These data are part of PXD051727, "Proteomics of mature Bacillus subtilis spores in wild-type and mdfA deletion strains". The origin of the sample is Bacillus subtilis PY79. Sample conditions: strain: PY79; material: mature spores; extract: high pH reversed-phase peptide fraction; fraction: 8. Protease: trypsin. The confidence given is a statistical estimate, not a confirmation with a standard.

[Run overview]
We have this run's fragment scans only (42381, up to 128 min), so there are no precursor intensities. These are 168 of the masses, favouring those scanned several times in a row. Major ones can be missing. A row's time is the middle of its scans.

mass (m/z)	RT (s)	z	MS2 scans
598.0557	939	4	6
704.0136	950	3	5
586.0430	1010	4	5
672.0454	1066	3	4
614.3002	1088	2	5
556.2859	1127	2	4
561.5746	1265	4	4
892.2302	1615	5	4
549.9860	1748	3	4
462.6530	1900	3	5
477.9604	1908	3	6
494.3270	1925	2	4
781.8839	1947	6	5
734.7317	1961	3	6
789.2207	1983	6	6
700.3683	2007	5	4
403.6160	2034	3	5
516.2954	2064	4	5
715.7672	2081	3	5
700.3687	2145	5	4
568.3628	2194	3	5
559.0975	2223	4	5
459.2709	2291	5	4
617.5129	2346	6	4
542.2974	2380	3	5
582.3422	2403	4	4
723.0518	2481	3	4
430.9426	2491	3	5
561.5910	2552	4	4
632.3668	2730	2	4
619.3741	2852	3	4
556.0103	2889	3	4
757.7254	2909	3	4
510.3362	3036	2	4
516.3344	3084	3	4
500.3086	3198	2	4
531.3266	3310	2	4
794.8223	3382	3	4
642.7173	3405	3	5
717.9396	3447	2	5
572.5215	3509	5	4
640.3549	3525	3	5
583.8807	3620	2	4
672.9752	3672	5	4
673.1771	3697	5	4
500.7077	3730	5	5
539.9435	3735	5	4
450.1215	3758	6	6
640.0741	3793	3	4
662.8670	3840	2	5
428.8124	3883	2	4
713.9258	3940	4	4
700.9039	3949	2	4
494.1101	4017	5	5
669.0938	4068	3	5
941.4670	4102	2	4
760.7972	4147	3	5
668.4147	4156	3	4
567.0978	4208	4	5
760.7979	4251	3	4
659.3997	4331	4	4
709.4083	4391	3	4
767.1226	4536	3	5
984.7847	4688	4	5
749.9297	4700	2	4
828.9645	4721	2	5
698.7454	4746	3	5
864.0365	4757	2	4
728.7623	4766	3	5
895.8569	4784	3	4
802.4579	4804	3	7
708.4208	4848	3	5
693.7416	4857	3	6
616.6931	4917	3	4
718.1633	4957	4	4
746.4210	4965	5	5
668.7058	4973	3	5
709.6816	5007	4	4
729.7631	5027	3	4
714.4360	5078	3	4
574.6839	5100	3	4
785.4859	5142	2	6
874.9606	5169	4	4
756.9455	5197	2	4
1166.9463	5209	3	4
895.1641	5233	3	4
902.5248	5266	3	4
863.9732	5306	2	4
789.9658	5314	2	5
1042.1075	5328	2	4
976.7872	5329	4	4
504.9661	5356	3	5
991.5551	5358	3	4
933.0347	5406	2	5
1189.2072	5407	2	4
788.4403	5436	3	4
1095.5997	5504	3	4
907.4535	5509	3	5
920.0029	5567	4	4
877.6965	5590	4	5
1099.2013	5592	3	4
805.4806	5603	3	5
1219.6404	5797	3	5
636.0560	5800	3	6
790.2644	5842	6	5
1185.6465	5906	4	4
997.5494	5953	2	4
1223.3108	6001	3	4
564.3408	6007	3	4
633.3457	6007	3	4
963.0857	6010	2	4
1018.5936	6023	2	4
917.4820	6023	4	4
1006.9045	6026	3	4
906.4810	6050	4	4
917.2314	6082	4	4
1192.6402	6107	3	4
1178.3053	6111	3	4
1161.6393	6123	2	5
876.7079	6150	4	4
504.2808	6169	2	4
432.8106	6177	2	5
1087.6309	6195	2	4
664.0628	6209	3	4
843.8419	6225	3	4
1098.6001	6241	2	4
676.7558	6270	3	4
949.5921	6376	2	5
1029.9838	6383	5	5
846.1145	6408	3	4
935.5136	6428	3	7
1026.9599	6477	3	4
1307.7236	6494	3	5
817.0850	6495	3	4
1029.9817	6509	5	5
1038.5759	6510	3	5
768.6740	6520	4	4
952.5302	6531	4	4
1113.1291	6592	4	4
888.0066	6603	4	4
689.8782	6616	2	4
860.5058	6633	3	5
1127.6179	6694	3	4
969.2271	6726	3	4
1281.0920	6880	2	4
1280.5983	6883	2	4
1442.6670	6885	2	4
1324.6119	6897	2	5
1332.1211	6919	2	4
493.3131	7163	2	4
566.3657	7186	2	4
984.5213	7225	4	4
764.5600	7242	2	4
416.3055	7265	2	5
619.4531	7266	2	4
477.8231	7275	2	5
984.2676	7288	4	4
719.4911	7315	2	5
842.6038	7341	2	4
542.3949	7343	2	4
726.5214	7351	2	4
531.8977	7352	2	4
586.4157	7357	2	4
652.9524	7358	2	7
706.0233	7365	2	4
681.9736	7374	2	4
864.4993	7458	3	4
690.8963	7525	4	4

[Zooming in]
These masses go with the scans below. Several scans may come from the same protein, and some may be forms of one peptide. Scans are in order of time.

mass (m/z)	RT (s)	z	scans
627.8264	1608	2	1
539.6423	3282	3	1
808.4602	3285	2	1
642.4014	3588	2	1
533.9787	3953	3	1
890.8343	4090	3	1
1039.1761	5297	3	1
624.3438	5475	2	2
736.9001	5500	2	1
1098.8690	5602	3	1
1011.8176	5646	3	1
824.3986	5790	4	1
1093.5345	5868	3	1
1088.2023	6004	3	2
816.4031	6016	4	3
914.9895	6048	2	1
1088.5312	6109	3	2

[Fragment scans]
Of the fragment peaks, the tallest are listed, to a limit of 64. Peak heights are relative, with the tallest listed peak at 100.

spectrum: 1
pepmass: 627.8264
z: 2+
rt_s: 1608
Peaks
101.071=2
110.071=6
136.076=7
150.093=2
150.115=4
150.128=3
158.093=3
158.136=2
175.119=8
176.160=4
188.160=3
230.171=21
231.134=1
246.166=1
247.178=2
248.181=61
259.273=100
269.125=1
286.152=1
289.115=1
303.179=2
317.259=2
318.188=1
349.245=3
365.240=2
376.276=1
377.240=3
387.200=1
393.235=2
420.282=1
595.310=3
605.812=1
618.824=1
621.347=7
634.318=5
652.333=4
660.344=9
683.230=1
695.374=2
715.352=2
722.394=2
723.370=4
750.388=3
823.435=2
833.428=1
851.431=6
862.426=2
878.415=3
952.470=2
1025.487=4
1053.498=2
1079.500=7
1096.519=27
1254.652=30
Annotation: 175.119 is y1 +R, 634.318 is y5, 862.426 is y7 +LD, 393.235 is b1 +(+229.16)-Y, 621.347 is b3 +LD, 750.388 is b4 +E, 851.431 is b5 +T, 158.093 is y1-NH3, 387.200 is y3-NH3, 833.428 is b5-H2O, 365.240 is a1, 722.394 is a4, 618.824 is precursor-H2O²⁺, 1254.652 is precursor, 101.071 is immonium Q, 136.076 is immonium Y, 230.171 is tag ion
Top hit: (+229.16)-YLDETQTR (prob. 75%); else (+229.16)-YLDETTQR (prob. 15%)

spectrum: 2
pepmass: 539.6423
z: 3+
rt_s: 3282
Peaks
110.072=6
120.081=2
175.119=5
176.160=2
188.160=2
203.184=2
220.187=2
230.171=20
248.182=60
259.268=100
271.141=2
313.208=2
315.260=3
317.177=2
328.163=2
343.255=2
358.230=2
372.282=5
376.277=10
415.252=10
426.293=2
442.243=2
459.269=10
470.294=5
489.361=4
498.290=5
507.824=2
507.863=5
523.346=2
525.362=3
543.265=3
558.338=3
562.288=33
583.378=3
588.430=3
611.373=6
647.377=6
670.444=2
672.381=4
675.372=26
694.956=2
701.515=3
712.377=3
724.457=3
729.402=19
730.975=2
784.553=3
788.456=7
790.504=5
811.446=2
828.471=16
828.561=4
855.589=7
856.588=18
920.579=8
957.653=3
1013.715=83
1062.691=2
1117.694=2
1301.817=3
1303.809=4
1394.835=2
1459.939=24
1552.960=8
Annotation: 175.119 is y1 +R, 459.269 is y4 +GIN, 558.338 is y5 +V, 672.381 is y6 +N, 729.402 is y7 +G, 828.471 is y8 +V, 358.230 is b1 +(+229.16)-Q, 415.252 is b2 +G, 562.288 is b3 +M(+15.99), 675.372 is b4 +L, 788.456 is b5 +L, 442.243 is y4-NH3, 712.377 is y7-NH3, 811.446 is y8-NH3, 498.290 is b3-CH4SO, 611.373 is b4-CH4SO, 724.457 is b5-CH4SO, 647.377 is a4, 271.141 is int VGN, 328.163 is int GNVG, 230.171 is tag ion
Top hit: (+229.16)-QGM(+15.99)LLVGNVGINR isolated at M+1 (prob. 99%)

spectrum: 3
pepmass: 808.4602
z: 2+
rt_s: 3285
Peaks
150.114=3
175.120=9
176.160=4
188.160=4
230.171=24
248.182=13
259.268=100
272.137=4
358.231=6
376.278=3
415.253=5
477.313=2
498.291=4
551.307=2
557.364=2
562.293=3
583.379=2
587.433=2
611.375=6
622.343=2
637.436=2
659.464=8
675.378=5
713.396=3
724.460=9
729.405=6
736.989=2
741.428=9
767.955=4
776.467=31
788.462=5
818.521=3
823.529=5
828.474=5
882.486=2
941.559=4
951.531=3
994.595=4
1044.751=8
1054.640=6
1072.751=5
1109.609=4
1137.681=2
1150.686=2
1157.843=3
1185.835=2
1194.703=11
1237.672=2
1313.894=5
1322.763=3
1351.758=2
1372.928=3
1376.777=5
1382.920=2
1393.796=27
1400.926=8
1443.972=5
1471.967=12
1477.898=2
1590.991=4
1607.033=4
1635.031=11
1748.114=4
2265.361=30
Annotation: 175.120 is y1 +R, 729.405 is y7, 828.474 is y8 +V, 941.559 is y9 +L, 1054.640 is y10 +L, 358.231 is b1 +(+229.16)-Q, 415.253 is b2 +G, 562.293 is b3 +M(+15.99), 675.378 is b4 +L, 788.462 is b5 +L, 272.137 is y2-NH3, 1137.681 is y11-CH4SO, 1194.703 is y12-CH4SO, 498.291 is b3-CH4SO, 611.375 is b4-CH4SO, 724.460 is b5-CH4SO, 823.529 is b6-CH4SO, 994.595 is b8-CH4SO, 1150.686 is b10-CH4SO, 776.467 is precursor-CH4SO²⁺, 230.171 is tag ion
Top hit: (+229.16)-QGM(+15.99)LLVGNVGINR (prob. 90%)
Probably mixed in: (+229.16)-K(+229.16)K(+229.16)GALQSAYLLSQATR/3 at m/z 808.16, with 951.531 is y8, 1072.751 is b4, 1109.609 is y10, 1185.835 is b5, 1313.894 is b6, 1400.926 is b7, 1471.967 is b8, 1635.031 is b9, 1748.114 is b10

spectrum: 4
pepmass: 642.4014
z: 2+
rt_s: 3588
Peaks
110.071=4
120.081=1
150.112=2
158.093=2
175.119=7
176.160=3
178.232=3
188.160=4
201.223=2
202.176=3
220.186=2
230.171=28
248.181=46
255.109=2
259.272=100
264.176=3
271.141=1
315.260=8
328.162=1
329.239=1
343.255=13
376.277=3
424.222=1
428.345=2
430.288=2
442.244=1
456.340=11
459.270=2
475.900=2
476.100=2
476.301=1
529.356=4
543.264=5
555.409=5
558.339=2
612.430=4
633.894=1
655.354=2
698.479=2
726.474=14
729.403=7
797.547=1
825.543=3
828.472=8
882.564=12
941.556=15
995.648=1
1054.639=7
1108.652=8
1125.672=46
Compared with scan 3, the neutral mass is about 332.12 Da lighter. The peaks in common include that scan's y1, y7, y8 and y9. Moved by the same mass: scan 3's b4 to 343.255 (b1 here), b5 to 456.340 (b2 here).
Annotation: 175.119 is y1 +R, 459.270 is y4 +GIN, 558.339 is y5 +V, 729.403 is y7 +GN, 828.472 is y8 +V, 941.556 is y9 +L, 343.255 is b1 +(+229.16)-L, 456.340 is b2 +L, 555.409 is b3 +V, 612.430 is b4 +G, 726.474 is b5 +N, 825.543 is b6 +V, 882.564 is b7 +G, 995.648 is b8 +I, 158.093 is y1-NH3, 442.244 is y4-NH3, 655.354 is y6-NH3, 315.260 is a1, 428.345 is a2, 698.479 is a5, 797.547 is a6, 633.894 is precursor-NH3²⁺, 271.141 is int VGN, 328.162 is int GNVG, 230.171 is tag ion
Top hit: (+229.16)-LLVGNVGINR (prob. 99%)

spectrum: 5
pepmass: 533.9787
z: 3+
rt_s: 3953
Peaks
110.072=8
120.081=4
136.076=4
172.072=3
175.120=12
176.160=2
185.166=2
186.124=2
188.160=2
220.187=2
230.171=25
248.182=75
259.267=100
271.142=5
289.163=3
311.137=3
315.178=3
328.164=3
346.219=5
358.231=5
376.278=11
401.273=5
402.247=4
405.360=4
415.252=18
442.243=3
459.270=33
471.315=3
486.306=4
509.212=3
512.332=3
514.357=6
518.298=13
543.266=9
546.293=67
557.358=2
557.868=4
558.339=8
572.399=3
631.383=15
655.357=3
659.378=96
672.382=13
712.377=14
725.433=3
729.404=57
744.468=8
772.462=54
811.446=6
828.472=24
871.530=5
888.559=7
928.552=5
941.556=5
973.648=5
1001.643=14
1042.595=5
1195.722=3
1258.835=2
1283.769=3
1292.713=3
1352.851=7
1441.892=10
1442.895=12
Compared with scan 3, this peptide measures about 15.99 Da lighter. The peaks in common include that scan's b1, b2, y1, y7, y8 and y9. Moved by the same mass: that scan's b3 to 546.293, b4 to 659.378, b5 to 772.462.
Annotation: 175.120 is y1 +R, 289.163 is y2 +N, 402.247 is y3 +I, 459.270 is y4 +G, 558.339 is y5 +V, 672.382 is y6 +N, 729.404 is y7 +G, 828.472 is y8 +V, 941.556 is y9 +L, 358.231 is b1 +(+229.16)-Q, 415.252 is b2 +G, 546.293 is b3 +M, 659.378 is b4 +L, 772.462 is b5 +L, 871.530 is b6 +V, 928.552 is b7 +G, 1042.595 is b8 +N, 442.243 is y4-NH3, 655.357 is y6-NH3, 712.377 is y7-NH3, 811.446 is y8-NH3, 518.298 is a3, 631.383 is a4, 744.468 is a5, 172.072 is int GN, 271.142 is int VGN, 328.164 is int GNVG, 230.171 is tag ion
Top hit: (+229.16)-QGMLLVGNVGINR (prob. 99%)

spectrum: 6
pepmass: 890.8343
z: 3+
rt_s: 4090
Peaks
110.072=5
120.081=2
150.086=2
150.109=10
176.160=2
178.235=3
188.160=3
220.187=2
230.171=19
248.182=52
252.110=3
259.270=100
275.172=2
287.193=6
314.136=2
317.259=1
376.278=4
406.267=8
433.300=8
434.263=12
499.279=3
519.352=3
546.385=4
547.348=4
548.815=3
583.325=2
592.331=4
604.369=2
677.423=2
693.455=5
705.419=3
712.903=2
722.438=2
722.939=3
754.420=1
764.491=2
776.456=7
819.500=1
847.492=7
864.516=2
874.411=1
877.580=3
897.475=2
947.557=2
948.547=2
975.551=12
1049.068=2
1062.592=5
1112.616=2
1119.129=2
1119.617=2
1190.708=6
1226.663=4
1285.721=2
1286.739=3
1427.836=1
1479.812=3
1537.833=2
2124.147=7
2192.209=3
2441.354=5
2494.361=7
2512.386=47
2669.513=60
Annotation: 376.278 is y1 +K(+229.16), 433.300 is y2 +G, 546.385 is y3 +L, 693.455 is y4 +F, 764.491 is y5 +A, 877.580 is y6 +L, 1190.708 is y9 +PSE, 722.438 is y11²⁺ +PR, 287.193 is b1 +(+229.16)-G, 434.263 is b2 +F, 547.348 is b3 +I, 604.369 is b4 +G, 705.419 is b5 +T, 776.456 is b6 +A, 847.492 is b7 +A, 975.551 is b8 +Q, 1112.616 is b9 +H, 1226.663 is b10 +N, 1479.812 is b12 +PR, 2124.147 is b18, 406.267 is a2, 519.352 is a3, 677.423 is a5, 819.500 is a7, 947.557 is a8, 2669.513 is precursor, 314.136 is int PSE, 110.072 is immonium H, 120.081 is immonium F, 230.171 is tag ion, 722.939 is y11²⁺+i
Top hit: (+229.16)-GFIGTAAQHNPRPSELAFLGK(+229.16) isolated at M+1 (prob. 90%)

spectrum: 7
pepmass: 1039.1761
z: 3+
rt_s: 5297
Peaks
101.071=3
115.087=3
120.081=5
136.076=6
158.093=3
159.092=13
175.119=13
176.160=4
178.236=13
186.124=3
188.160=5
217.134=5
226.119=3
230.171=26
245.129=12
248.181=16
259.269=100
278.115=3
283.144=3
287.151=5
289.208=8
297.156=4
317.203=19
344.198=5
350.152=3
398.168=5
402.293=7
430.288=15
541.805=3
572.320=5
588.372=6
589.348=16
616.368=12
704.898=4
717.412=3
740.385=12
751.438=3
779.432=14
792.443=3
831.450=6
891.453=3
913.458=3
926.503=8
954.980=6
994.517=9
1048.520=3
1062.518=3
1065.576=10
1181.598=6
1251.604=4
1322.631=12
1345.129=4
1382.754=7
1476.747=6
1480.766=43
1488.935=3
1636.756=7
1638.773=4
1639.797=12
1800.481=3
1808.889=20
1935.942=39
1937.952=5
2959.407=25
Annotation: 175.119 is y1 +R, 589.348 is y5, 717.412 is y6 +Q, 831.450 is y7 +N, 994.517 is y8 +Y, 1476.747 is y12, 317.203 is b1 +(+229.16)-S, 430.288 is b2 +L, 616.368 is b3 +W, 779.432 is b4 +Y, 926.503 is b5 +F, 541.805 is b6²⁺ +R, 740.385 is b10²⁺, 1639.797 is b11 +C(+57.02), 1935.942 is b14 +PAQ, 158.093 is y1-NH3, 572.320 is y5-NH3, 1065.576 is b6-NH3, 289.208 is a1, 402.293 is a2, 588.372 is a3, 751.438 is a4, 217.134 is int PF-CO, 226.119 is int PQ, 245.129 is int PF, 278.115 is int YN, 283.144 is int PQG, 297.156 is int PAQ, 344.198 is int PFV, 350.152 is int WY, 398.168 is int PQGD, 101.071 is immonium Q, 120.081 is immonium F, 136.076 is immonium Y, 159.092 is immonium W, 230.171 is tag ion
Top hit: (+229.16)-SLWYFRPQGDC(+57.02)PAQWYNQPFVAR (prob. 99%)

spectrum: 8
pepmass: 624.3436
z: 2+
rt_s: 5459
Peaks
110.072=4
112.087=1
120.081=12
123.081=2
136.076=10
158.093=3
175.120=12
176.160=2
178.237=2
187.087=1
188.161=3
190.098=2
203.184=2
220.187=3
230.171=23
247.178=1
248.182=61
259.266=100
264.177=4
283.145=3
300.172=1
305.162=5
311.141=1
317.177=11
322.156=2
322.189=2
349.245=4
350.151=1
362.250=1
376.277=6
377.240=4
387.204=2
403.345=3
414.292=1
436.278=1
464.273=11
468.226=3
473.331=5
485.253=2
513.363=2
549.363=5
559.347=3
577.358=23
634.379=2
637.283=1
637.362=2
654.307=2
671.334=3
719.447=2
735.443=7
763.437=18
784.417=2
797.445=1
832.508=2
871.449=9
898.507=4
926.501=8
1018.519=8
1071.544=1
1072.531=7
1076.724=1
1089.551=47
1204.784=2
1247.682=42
Annotation: 175.120 is y1 +R, 322.189 is y2 +F, 485.253 is y3 +Y, 671.334 is y4 +W, 784.417 is y5 +L, 871.449 is y6 +S, 377.240 is b1 +(+229.16)-F, 464.273 is b2 +S, 577.358 is b3 +L, 763.437 is b4 +W, 926.501 is b5 +Y, 158.093 is y1-NH3, 305.162 is y2-NH3, 468.226 is y3-NH3, 654.307 is y4-NH3, 559.347 is b3-H2O, 349.245 is a1, 436.278 is a2, 549.363 is a3, 735.443 is a4, 898.507 is a5, 1247.682 is precursor, 387.204 is int SLW, 112.087 is immonium R-NH3, 120.081 is immonium F, 136.076 is immonium Y, 230.171 is tag ion
Top hit: (+229.16)-FSLWYFR (prob. 99%)

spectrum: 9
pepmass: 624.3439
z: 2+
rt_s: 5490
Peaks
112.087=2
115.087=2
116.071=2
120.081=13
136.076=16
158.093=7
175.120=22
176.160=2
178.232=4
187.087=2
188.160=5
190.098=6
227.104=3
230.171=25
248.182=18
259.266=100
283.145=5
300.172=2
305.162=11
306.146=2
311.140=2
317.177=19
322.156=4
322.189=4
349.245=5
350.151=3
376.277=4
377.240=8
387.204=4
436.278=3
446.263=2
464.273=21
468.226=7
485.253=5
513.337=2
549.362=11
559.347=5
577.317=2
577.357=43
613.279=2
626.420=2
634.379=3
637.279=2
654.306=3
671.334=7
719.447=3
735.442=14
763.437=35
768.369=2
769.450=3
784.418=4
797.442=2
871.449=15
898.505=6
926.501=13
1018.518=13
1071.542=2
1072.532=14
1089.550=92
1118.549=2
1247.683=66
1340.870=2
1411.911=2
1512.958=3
The same precursor as scan 8. The peaks in common include scan 8's b4, b5, y1, y2, y3, y4, y5 and y6.
Annotation: 175.120 is y1 +R, 322.189 is y2 +F, 485.253 is y3 +Y, 671.334 is y4 +W, 784.418 is y5 +L, 871.449 is y6 +S, 377.240 is b1 +(+229.16)-F, 464.273 is b2 +S, 577.357 is b3 +L, 763.437 is b4 +W, 926.501 is b5 +Y, 158.093 is y1-NH3, 305.162 is y2-NH3, 468.226 is y3-NH3, 654.306 is y4-NH3, 446.263 is b2-H2O, 559.347 is b3-H2O, 349.245 is a1, 436.278 is a2, 549.362 is a3, 735.442 is a4, 898.505 is a5, 1247.683 is precursor, 387.204 is int SLW, 112.087 is immonium R-NH3, 120.081 is immonium F, 136.076 is immonium Y, 230.171 is tag ion
Top hit: (+229.16)-FSLWYFR (prob. 99%)

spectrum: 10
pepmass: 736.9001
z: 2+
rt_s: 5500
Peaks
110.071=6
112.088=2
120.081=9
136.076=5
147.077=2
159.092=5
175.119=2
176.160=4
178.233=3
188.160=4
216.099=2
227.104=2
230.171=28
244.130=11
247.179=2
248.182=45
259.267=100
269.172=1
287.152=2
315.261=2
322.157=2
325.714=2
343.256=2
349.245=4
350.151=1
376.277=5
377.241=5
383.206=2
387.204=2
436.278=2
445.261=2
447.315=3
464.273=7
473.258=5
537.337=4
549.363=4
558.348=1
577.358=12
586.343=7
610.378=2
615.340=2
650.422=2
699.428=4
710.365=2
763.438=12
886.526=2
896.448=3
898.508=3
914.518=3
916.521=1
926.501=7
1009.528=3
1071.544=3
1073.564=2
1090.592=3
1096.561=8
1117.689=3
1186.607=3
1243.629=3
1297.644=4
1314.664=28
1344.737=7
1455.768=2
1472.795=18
Relative to scan 9, the neutral mass is about 225.11 Da heavier. Shared peaks include scan 9's b1, b2, b3, b4 and b5. Shifted by that mass: scan 9's y3 to 710.365 (y5 here), y4 to 896.448 (y6 here), y5 to 1009.528 (y7 here), y6 to 1096.561 (y8 here).
Annotation: 147.077 is y1 +Q, 244.130 is y2 +P, 710.365 is y5 +YFR, 896.448 is y6 +W, 1009.528 is y7 +L, 1096.561 is y8 +S, 377.241 is b1 +(+229.16)-F, 464.273 is b2 +S, 577.358 is b3 +L, 763.438 is b4 +W, 926.501 is b5 +Y, 1073.564 is b6 +F, 615.340 is b7²⁺ +R, 227.104 is y2-NH3, 383.206 is y3-NH3, 349.245 is a1, 436.278 is a2, 549.363 is a3, 898.508 is a5, 1472.795 is precursor, 387.204 is int SLW, 112.088 is immonium R-NH3, 120.081 is immonium F, 136.076 is immonium Y, 159.092 is immonium W, 230.171 is tag ion
Top hit: (+229.16)-FSLWYFRPQ (prob. 99%)

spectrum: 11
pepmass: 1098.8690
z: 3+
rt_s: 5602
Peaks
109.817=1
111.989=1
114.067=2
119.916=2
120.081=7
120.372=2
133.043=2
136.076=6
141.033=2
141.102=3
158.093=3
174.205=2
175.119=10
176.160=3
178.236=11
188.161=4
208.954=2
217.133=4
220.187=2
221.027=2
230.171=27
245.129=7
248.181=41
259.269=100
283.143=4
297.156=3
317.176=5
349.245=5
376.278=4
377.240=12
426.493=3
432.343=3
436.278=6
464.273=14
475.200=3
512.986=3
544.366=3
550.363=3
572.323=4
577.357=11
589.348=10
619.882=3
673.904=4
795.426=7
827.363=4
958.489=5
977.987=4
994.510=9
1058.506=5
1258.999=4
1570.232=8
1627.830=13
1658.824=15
Annotation: 175.119 is y1 +R, 589.348 is y5, 994.510 is y8 +YNQ, 377.240 is b1 +(+229.16)-F, 464.273 is b2 +S, 577.357 is b3 +L, 795.426 is b4 +W(+31.99), 958.489 is b5 +Y, 1658.824 is b11, 158.093 is y1-NH3, 572.323 is y5-NH3, 349.245 is a1, 436.278 is a2, 283.143 is int PQG, 297.156 is int PAQ, 120.081 is immonium F, 133.043 is immonium C(cam), 136.076 is immonium Y, 230.171 is tag ion
Top hit: (+229.16)-FSLW(+31.99)YFRPQGDC(+57.02)PAQWYNQPFVAR (prob. 40%)

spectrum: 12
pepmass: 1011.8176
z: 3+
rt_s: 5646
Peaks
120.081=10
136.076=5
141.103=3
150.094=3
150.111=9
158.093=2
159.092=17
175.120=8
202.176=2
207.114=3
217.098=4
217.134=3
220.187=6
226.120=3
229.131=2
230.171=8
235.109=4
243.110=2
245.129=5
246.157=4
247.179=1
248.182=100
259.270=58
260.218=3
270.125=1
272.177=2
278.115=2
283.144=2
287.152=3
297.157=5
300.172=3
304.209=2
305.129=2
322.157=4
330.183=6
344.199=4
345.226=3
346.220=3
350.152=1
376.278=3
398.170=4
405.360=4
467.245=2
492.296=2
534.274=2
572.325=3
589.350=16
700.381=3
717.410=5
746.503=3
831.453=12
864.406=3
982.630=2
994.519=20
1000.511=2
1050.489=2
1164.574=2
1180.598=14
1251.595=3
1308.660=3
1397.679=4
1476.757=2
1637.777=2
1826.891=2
Compared with scan 7, the neutral mass is about 82.08 Da lighter. Shared peaks include scan 7's y1, y5, y6, y7, y8 and y12.
Annotation: 175.120 is y1 +R, 246.157 is y2 +A, 345.226 is y3 +V, 492.296 is y4 +F, 589.350 is y5 +P, 717.410 is y6 +Q, 831.453 is y7 +N, 994.519 is y8 +Y, 1180.598 is y9 +W, 1308.660 is y10 +Q, 1476.757 is y12 +PA, 235.109 is b2 +FS, 534.274 is b4 +LW, 1000.511 is b7 +YFR, 1397.679 is b11, 158.093 is y1-NH3, 229.131 is y2-NH3, 572.325 is y5-NH3, 700.381 is y6-NH3, 217.098 is b2-H2O, 330.183 is b3-H2O, 207.114 is a2, 283.144 is int PQG, 297.157 is int PAQ, 344.199 is int PFV, 398.170 is int PQGD, 467.245 is int YFR, 120.081 is immonium F, 136.076 is immonium Y, 159.092 is immonium W
Top hit: FSLWYFRPQGDC(+57.02)PAQWYNQPFVAR (prob. 99%)

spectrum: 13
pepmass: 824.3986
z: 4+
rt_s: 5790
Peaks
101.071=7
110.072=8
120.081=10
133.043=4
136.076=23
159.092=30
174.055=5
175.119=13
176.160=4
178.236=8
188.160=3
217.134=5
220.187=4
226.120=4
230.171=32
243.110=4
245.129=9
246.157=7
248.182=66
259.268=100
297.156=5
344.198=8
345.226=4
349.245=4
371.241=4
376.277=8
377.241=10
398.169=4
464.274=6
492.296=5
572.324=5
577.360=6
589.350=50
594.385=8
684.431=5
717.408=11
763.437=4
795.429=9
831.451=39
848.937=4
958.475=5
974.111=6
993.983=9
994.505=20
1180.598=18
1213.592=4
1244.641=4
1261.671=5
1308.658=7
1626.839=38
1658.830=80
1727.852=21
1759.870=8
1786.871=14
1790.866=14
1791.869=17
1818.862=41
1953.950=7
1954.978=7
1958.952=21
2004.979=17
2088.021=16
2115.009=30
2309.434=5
Against scan 12, the neutral mass is about 261.13 Da heavier. Shared peaks include that scan's y2, y3, y4, y5, y6, y7, y9 and y10. Shifted by that mass: that scan's b7 to 1261.671, b11 to 1658.830.
Annotation: 175.119 is y1 +R, 246.157 is y2 +A, 345.226 is y3 +V, 492.296 is y4 +F, 589.350 is y5 +P, 717.408 is y6 +Q, 831.451 is y7 +N, 1180.598 is y9 +WY, 1308.658 is y10 +Q, 377.241 is b1 +(+229.16)-F, 464.274 is b2 +S, 577.360 is b3 +L, 795.429 is b4 +W(+31.99), 1261.671 is b7 +YFR, 1658.830 is b11, 1818.862 is b12 +C(+57.02), 993.983 is b14²⁺ +PA, 2115.009 is b15 +Q, 572.324 is y5-NH3, 1244.641 is b7-NH3, 349.245 is a1, 1790.866 is a12, 217.134 is int PF-CO, 226.120 is int PQ, 243.110 is int NQ, 245.129 is int PF, 297.156 is int PAQ, 344.198 is int PFV, 398.169 is int PQGD, 101.071 is immonium Q, 120.081 is immonium F, 133.043 is immonium C(cam), 136.076 is immonium Y, 159.092 is immonium W, 230.171 is tag ion, 1791.869 is a12+i
Top hit: (+229.16)-FSLW(+31.99)YFRPQGDC(+57.02)PAQWYNQPFVAR (prob. 90%)

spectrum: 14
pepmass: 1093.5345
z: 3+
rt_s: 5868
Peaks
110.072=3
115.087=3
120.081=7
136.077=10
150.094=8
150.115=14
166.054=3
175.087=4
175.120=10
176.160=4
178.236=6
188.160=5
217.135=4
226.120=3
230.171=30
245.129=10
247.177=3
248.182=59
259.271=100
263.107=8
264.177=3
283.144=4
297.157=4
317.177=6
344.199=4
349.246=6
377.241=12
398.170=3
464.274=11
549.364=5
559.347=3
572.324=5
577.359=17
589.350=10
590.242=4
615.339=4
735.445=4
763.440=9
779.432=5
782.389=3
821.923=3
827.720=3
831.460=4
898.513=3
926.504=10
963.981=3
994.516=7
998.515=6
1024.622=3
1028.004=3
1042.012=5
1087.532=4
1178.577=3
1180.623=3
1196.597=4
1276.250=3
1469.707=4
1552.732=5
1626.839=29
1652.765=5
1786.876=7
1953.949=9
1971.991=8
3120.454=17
Against scan 12, the neutral mass is about 245.15 Da heavier. The peaks in common include that scan's y1, y5, y7 and y8.
Annotation: 175.120 is y1 +R, 589.350 is y5, 831.460 is y7 +NQ, 994.516 is y8 +Y, 1196.597 is y9 +W(+15.99), 1652.765 is y13, 377.241 is b1 +(+229.16)-F, 464.274 is b2 +S, 577.359 is b3 +L, 763.440 is b4 +W, 926.504 is b5 +Y, 615.339 is b7²⁺ +FR, 1626.839 is b11, 1786.876 is b12 +C(+57.02), 1042.012 is b15²⁺ +PAQ, 572.324 is y5-NH3, 559.347 is b3-H2O, 349.246 is a1, 549.364 is a3, 735.445 is a4, 898.513 is a5, 1087.532 is precursor-H2O³⁺, 283.144 is int PQG, 297.157 is int PAQ, 344.199 is int PFV, 398.170 is int PQGD, 120.081 is immonium F, 136.077 is immonium Y, 230.171 is tag ion
Top hit: (+229.16)-FSLWYFRPQGDC(+57.02)PAQW(+15.99)YNQPFVAR (prob. 90%)

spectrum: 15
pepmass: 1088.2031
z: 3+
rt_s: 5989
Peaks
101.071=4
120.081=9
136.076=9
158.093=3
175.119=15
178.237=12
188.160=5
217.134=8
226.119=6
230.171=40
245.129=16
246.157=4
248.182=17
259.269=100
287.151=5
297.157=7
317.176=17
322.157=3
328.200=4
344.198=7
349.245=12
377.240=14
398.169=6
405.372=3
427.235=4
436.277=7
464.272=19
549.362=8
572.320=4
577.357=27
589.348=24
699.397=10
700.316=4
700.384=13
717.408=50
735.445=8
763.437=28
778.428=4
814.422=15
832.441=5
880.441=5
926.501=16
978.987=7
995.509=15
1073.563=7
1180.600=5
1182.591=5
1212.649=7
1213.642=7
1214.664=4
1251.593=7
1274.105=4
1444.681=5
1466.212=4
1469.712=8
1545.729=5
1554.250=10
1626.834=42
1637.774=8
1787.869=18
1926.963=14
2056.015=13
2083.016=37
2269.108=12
Compared with scan 12, the neutral mass is about 229.16 Da heavier. The peaks in common include scan 12's y1, y2, y5, y6 and y9. Shifted by that mass: that scan's b2 to 464.272, b4 to 763.437, b11 to 1626.834.
Annotation: 175.119 is y1 +R, 246.157 is y2 +A, 589.348 is y5 +PFV, 717.408 is y6 +Q, 1180.600 is y9 +WYN, 377.240 is b1 +(+229.16)-F, 464.272 is b2 +S, 577.357 is b3 +L, 763.437 is b4 +W, 926.501 is b5 +Y, 1073.563 is b6 +F, 1626.834 is b11, 2083.016 is b15, 2269.108 is b16 +W, 158.093 is y1-NH3, 328.200 is y3-NH3, 572.320 is y5-NH3, 700.384 is y6-NH3, 814.422 is y7-NH3, 1212.649 is b7-NH3, 349.245 is a1, 436.277 is a2, 549.362 is a3, 735.445 is a4, 217.134 is int PF-CO, 226.119 is int PQ, 245.129 is int PF, 297.157 is int PAQ, 344.198 is int PFV, 398.169 is int PQGD, 101.071 is immonium Q, 120.081 is immonium F, 136.076 is immonium Y, 230.171 is tag ion, 1213.642 is b7-NH3+i
Top hit: (+229.16)-FSLWYFRPQGDC(+57.02)PAQWYNQPFVAR (prob. 99%)

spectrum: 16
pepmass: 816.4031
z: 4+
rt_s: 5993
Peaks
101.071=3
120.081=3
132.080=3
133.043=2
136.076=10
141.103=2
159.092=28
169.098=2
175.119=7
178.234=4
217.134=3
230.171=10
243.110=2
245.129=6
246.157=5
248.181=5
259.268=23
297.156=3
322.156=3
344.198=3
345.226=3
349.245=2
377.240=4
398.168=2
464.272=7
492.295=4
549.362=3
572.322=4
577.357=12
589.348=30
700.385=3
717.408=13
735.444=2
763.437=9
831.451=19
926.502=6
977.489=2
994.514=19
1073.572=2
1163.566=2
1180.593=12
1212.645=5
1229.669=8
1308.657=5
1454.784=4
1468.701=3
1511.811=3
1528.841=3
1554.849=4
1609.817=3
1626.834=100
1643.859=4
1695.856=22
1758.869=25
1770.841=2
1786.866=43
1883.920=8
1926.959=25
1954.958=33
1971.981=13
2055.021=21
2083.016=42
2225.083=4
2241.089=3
Same neutral mass as scan 15, at another charge and at about the same time. The peaks in common include that scan's b6, b11, b15, y1, y2, y5, y6 and y9.
Annotation: 175.119 is y1 +R, 246.157 is y2 +A, 345.226 is y3 +V, 492.295 is y4 +F, 589.348 is y5 +P, 717.408 is y6 +Q, 831.451 is y7 +N, 994.514 is y8 +Y, 1180.593 is y9 +W, 1308.657 is y10 +Q, 377.240 is b1 +(+229.16)-F, 464.272 is b2 +S, 577.357 is b3 +L, 763.437 is b4 +W, 926.502 is b5 +Y, 1073.572 is b6 +F, 1229.669 is b7 +R, 1454.784 is b9 +PQ, 1511.811 is b10 +G, 1626.834 is b11 +D, 1786.866 is b12 +C(+57.02), 1883.920 is b13 +P, 1954.958 is b14 +A, 2083.016 is b15 +Q, 572.322 is y5-NH3, 700.385 is y6-NH3, 977.489 is y8-NH3, 1163.566 is y9-NH3, 1212.645 is b7-NH3, 1609.817 is b11-NH3, 349.245 is a1, 549.362 is a3, 735.444 is a4, 1758.869 is a12, 1926.959 is a14, 2055.021 is a15, 141.103 is int PA-CO, 169.098 is int PA, 217.134 is int PF-CO, 243.110 is int NQ, 245.129 is int PF, 297.156 is int PAQ, 344.198 is int PFV, 398.168 is int PQGD, 101.071 is immonium Q, 120.081 is immonium F, 133.043 is immonium C(cam), 136.076 is immonium Y, 159.092 is immonium W, 230.171 is tag ion
Top hit: (+229.16)-FSLWYFRPQGDC(+57.02)PAQWYNQPFVAR (prob. 99%)

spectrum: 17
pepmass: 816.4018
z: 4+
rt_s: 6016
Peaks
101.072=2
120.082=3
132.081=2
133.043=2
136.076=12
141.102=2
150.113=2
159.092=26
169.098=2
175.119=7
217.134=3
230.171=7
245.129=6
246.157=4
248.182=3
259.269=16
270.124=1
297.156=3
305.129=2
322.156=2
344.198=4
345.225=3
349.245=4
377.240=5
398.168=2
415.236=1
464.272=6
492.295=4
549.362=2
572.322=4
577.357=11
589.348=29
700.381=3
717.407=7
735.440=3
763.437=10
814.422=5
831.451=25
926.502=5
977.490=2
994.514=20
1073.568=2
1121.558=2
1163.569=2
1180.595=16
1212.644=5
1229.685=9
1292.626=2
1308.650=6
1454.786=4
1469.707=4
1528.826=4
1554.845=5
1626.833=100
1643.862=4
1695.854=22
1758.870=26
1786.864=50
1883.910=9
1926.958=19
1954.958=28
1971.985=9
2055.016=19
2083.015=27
The same precursor as scan 16 and at about the same time. Shared peaks include scan 16's y3, y4, y5, y6, y7, y8, y9 and y10.
Annotation: 175.119 is y1 +R, 246.157 is y2 +A, 345.225 is y3 +V, 492.295 is y4 +F, 589.348 is y5 +P, 717.407 is y6 +Q, 831.451 is y7 +N, 994.514 is y8 +Y, 1180.595 is y9 +W, 1308.650 is y10 +Q, 377.240 is b1 +(+229.16)-F, 464.272 is b2 +S, 577.357 is b3 +L, 763.437 is b4 +W, 926.502 is b5 +Y, 1073.568 is b6 +F, 1454.786 is b9 +RPQ, 1626.833 is b11 +GD, 1786.864 is b12 +C(+57.02), 1883.910 is b13 +P, 1954.958 is b14 +A, 2083.015 is b15 +Q, 572.322 is y5-NH3, 700.381 is y6-NH3, 814.422 is y7-NH3, 977.490 is y8-NH3, 1163.569 is y9-NH3, 1212.644 is b7-NH3, 349.245 is a1, 549.362 is a3, 735.440 is a4, 1758.870 is a12, 1926.958 is a14, 2055.016 is a15, 141.102 is int PA-CO, 169.098 is int PA, 217.134 is int PF-CO, 245.129 is int PF, 297.156 is int PAQ, 344.198 is int PFV, 398.168 is int PQGD, 415.236 is int PFVA, 101.072 is immonium Q, 120.082 is immonium F, 133.043 is immonium C(cam), 136.076 is immonium Y, 159.092 is immonium W, 230.171 is tag ion
Top hit: (+229.16)-FSLWYFRPQGDC(+57.02)PAQWYNQPFVAR (prob. 99%)

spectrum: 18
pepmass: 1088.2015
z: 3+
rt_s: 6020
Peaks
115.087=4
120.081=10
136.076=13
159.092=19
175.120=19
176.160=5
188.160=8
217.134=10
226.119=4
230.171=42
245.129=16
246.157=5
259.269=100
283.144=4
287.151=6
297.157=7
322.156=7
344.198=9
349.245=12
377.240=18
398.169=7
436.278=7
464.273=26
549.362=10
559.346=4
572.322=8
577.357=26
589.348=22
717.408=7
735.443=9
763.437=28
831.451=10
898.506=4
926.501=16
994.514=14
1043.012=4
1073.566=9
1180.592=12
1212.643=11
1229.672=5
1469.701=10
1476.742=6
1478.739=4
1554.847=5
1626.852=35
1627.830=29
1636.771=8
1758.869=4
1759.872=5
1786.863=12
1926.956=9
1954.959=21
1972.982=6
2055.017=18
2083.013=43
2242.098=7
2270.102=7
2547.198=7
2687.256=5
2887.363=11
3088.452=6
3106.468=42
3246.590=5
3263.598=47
The same neutral mass as scan 16, in a different charge state and at about the same time. Recurring here: scan 16's b15, y1, y2, y5, y6, y7, y8 and y9.
Annotation: 175.120 is y1 +R, 246.157 is y2 +A, 589.348 is y5 +PFV, 717.408 is y6 +Q, 831.451 is y7 +N, 994.514 is y8 +Y, 1180.592 is y9 +W, 1476.742 is y12 +PAQ, 1636.771 is y13 +C(+57.02), 377.240 is b1 +(+229.16)-F, 464.273 is b2 +S, 577.357 is b3 +L, 763.437 is b4 +W, 926.501 is b5 +Y, 1073.566 is b6 +F, 1229.672 is b7 +R, 1786.863 is b12, 1954.959 is b14 +PA, 2083.013 is b15 +Q, 572.322 is y5-NH3, 559.346 is b3-H2O, 1212.643 is b7-NH3, 349.245 is a1, 436.278 is a2, 549.362 is a3, 735.443 is a4, 898.506 is a5, 1758.869 is a12, 1926.956 is a14, 2055.017 is a15, 217.134 is int PF-CO, 226.119 is int PQ, 245.129 is int PF, 283.144 is int PQG, 297.157 is int PAQ, 344.198 is int PFV, 398.169 is int PQGD, 120.081 is immonium F, 136.076 is immonium Y, 159.092 is immonium W, 230.171 is tag ion, 1759.872 is a12+i
Top hit: (+229.16)-FSLWYFRPQGDC(+57.02)PAQWYNQPFVAR (prob. 99%)

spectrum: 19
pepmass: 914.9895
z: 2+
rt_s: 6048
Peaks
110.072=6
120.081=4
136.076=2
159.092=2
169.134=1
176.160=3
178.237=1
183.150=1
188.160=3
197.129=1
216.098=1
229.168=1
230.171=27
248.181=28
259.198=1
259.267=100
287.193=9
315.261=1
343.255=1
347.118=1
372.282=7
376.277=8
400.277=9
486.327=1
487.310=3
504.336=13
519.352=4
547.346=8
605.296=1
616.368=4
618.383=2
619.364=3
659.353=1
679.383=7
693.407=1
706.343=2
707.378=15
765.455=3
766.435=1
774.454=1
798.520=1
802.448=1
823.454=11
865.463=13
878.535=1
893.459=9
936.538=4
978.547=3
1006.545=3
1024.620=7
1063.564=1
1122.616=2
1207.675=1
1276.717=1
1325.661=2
Annotation: 376.277 is y1 +K(+229.16), 504.336 is y2 +Q, 619.364 is y3 +D, 766.435 is y4 +F, 823.454 is y5 +G, 936.538 is y6 +I, 1122.616 is y7 +W, 287.193 is b1 +(+229.16)-G, 400.277 is b2 +L, 547.346 is b3 +F, 707.378 is b4 +C(+57.02), 893.459 is b5 +W, 1006.545 is b6 +I, 1063.564 is b7 +G, 1325.661 is b9 +FD, 486.327 is y2-H2O, 487.310 is y2-NH3, 259.198 is a1, 372.282 is a2, 519.352 is a3, 679.383 is a4, 865.463 is a5, 978.547 is a6, 120.081 is immonium F, 159.092 is immonium W, 230.171 is tag ion
Top hit: (+229.16)-GLFC(+57.02)WIGFDQK(+229.16) (prob. 90%)

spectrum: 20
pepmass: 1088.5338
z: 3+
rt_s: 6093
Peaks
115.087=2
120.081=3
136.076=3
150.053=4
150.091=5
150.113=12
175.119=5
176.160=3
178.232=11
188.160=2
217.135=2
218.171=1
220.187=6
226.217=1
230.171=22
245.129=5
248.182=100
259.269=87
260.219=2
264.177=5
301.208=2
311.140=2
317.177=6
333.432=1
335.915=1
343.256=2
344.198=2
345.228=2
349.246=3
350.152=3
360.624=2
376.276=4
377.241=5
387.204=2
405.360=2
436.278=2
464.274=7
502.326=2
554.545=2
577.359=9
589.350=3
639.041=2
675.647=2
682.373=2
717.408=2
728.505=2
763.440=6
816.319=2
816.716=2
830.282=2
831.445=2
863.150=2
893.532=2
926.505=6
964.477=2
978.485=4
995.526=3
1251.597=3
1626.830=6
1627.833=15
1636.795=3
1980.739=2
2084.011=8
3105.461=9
Relative to scan 15, the neutral mass is about 0.99 Da heavier. The peaks in common include scan 15's b1, b2, b3, b4, b5, y1, y5 and y6. Shifted by that mass: scan 15's b11 to 1627.833, b15 to 2084.011.
Annotation: 175.119 is y1 +R, 345.228 is y3 +VA, 589.350 is y5 +PF, 717.408 is y6 +Q, 831.445 is y7 +N, 1636.795 is y13, 377.241 is b1 +(+229.16)-F, 464.274 is b2 +S, 577.359 is b3 +L, 763.440 is b4 +W, 926.505 is b5 +Y, 1627.833 is b11, 978.485 is b14²⁺ +C(+57.02)PA, 2084.011 is b15 +Q, 349.246 is a1, 436.278 is a2, 344.198 is int PFV, 387.204 is int SLW, 120.081 is immonium F, 136.076 is immonium Y, 230.171 is tag ion
Top hit: (+229.16)-FSLWYFRPQ(+0.98)GDC(+57.02)PAQWYNQPFVAR (prob. 50%); else (+229.16)-FSLWYFRPQGDC(+57.02)PAQWYNQPFVAR isolated at M+1 (prob. 40%)

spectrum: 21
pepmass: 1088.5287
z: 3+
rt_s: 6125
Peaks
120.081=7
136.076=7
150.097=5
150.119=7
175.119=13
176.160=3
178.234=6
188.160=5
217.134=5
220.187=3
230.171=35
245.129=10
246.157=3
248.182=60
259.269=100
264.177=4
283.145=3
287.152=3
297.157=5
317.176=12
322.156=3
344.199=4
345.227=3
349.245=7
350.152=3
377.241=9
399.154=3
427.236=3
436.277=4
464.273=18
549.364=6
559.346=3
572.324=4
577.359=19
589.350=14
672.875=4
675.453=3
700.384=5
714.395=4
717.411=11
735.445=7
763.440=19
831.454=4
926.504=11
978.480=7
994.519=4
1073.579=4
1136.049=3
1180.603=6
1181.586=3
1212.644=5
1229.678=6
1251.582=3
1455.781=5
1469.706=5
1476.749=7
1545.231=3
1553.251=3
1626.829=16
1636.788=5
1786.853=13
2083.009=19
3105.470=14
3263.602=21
Annotation: 175.119 is y1 +R, 246.157 is y2 +A, 345.227 is y3 +V, 589.350 is y5 +PF, 717.411 is y6 +Q, 831.454 is y7 +N, 994.519 is y8 +Y, 1180.603 is y9 +W, 1476.749 is y12 +PAQ, 1636.788 is y13 +C(+57.02), 377.241 is b1 +(+229.16)-F, 464.273 is b2 +S, 577.359 is b3 +L, 763.440 is b4 +W, 926.504 is b5 +Y, 1073.579 is b6 +F, 1229.678 is b7 +R, 1626.829 is b11, 1786.853 is b12 +C(+57.02), 2083.009 is b15 +PAQ, 572.324 is y5-NH3, 700.384 is y6-NH3, 559.346 is b3-H2O, 1212.644 is b7-NH3, 349.245 is a1, 436.277 is a2, 549.364 is a3, 735.445 is a4, 217.134 is int PF-CO, 245.129 is int PF, 297.157 is int PAQ, 322.156 is int WY-CO, 344.199 is int PFV, 350.152 is int WY, 120.081 is immonium F, 136.076 is immonium Y, 230.171 is tag ion
Top hit: (+229.16)-FSLWYFRPQGDC(+57.02)PAQWYNQPFVAR isolated at M+1 (prob. 45%); else (+229.16)-FSLWYFRPQ(+0.98)GDC(+57.02)PAQWYNQPFVAR (prob. 40%)

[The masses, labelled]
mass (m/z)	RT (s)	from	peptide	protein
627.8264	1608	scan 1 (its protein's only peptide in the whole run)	(+229.16)-YLDETQTR (uncertain)	yncF (or a close relative), if the peptide is right (rests on one peptide)
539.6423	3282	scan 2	(+229.16)-QGM(+15.99)LLVGNVGINR isolated at M+1	cwlJ
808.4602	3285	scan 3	(+229.16)-QGM(+15.99)LLVGNVGINR	cwlJ
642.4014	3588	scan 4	(+229.16)-LLVGNVGINR	cwlJ
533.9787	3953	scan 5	(+229.16)-QGMLLVGNVGINR	cwlJ
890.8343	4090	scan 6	(+229.16)-GFIGTAAQHNPRPSELAFLGK(+229.16) isolated at M+1	-
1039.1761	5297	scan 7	(+229.16)-SLWYFRPQGDC(+57.02)PAQWYNQPFVAR	cwlJ
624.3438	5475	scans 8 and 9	(+229.16)-FSLWYFR	cwlJ
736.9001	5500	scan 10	(+229.16)-FSLWYFRPQ	cwlJ
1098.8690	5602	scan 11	(+229.16)-FSLW(+31.99)YFRPQGDC(+57.02)PAQWYNQPFVAR (only a guess)	cwlJ, if the peptide is right
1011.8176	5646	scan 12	FSLWYFRPQGDC(+57.02)PAQWYNQPFVAR	cwlJ
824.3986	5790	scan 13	(+229.16)-FSLW(+31.99)YFRPQGDC(+57.02)PAQWYNQPFVAR	cwlJ
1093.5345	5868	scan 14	(+229.16)-FSLWYFRPQGDC(+57.02)PAQW(+15.99)YNQPFVAR	cwlJ
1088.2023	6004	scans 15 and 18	(+229.16)-FSLWYFRPQGDC(+57.02)PAQWYNQPFVAR	cwlJ
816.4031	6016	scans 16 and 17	(+229.16)-FSLWYFRPQGDC(+57.02)PAQWYNQPFVAR	cwlJ
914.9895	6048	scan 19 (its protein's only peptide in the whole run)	(+229.16)-GLFC(+57.02)WIGFDQK(+229.16)	csbB (rests on one peptide)
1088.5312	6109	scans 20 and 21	(+229.16)-FSLWYFRPQ(+0.98)GDC(+57.02)PAQWYNQPFVAR (uncertain)	cwlJ

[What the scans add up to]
- Scans 2, 3, 4, 5, 7, 8, 9, 10, 12, 13, 14, 15, 16, 17, 18, 20 and 21: 6 peptides of Cell wall hydrolase CwlJ (cwlJ, P42249). These scans cover residues 28-40 and 98-121 of its 142 residues. Scan 11 may belong here too.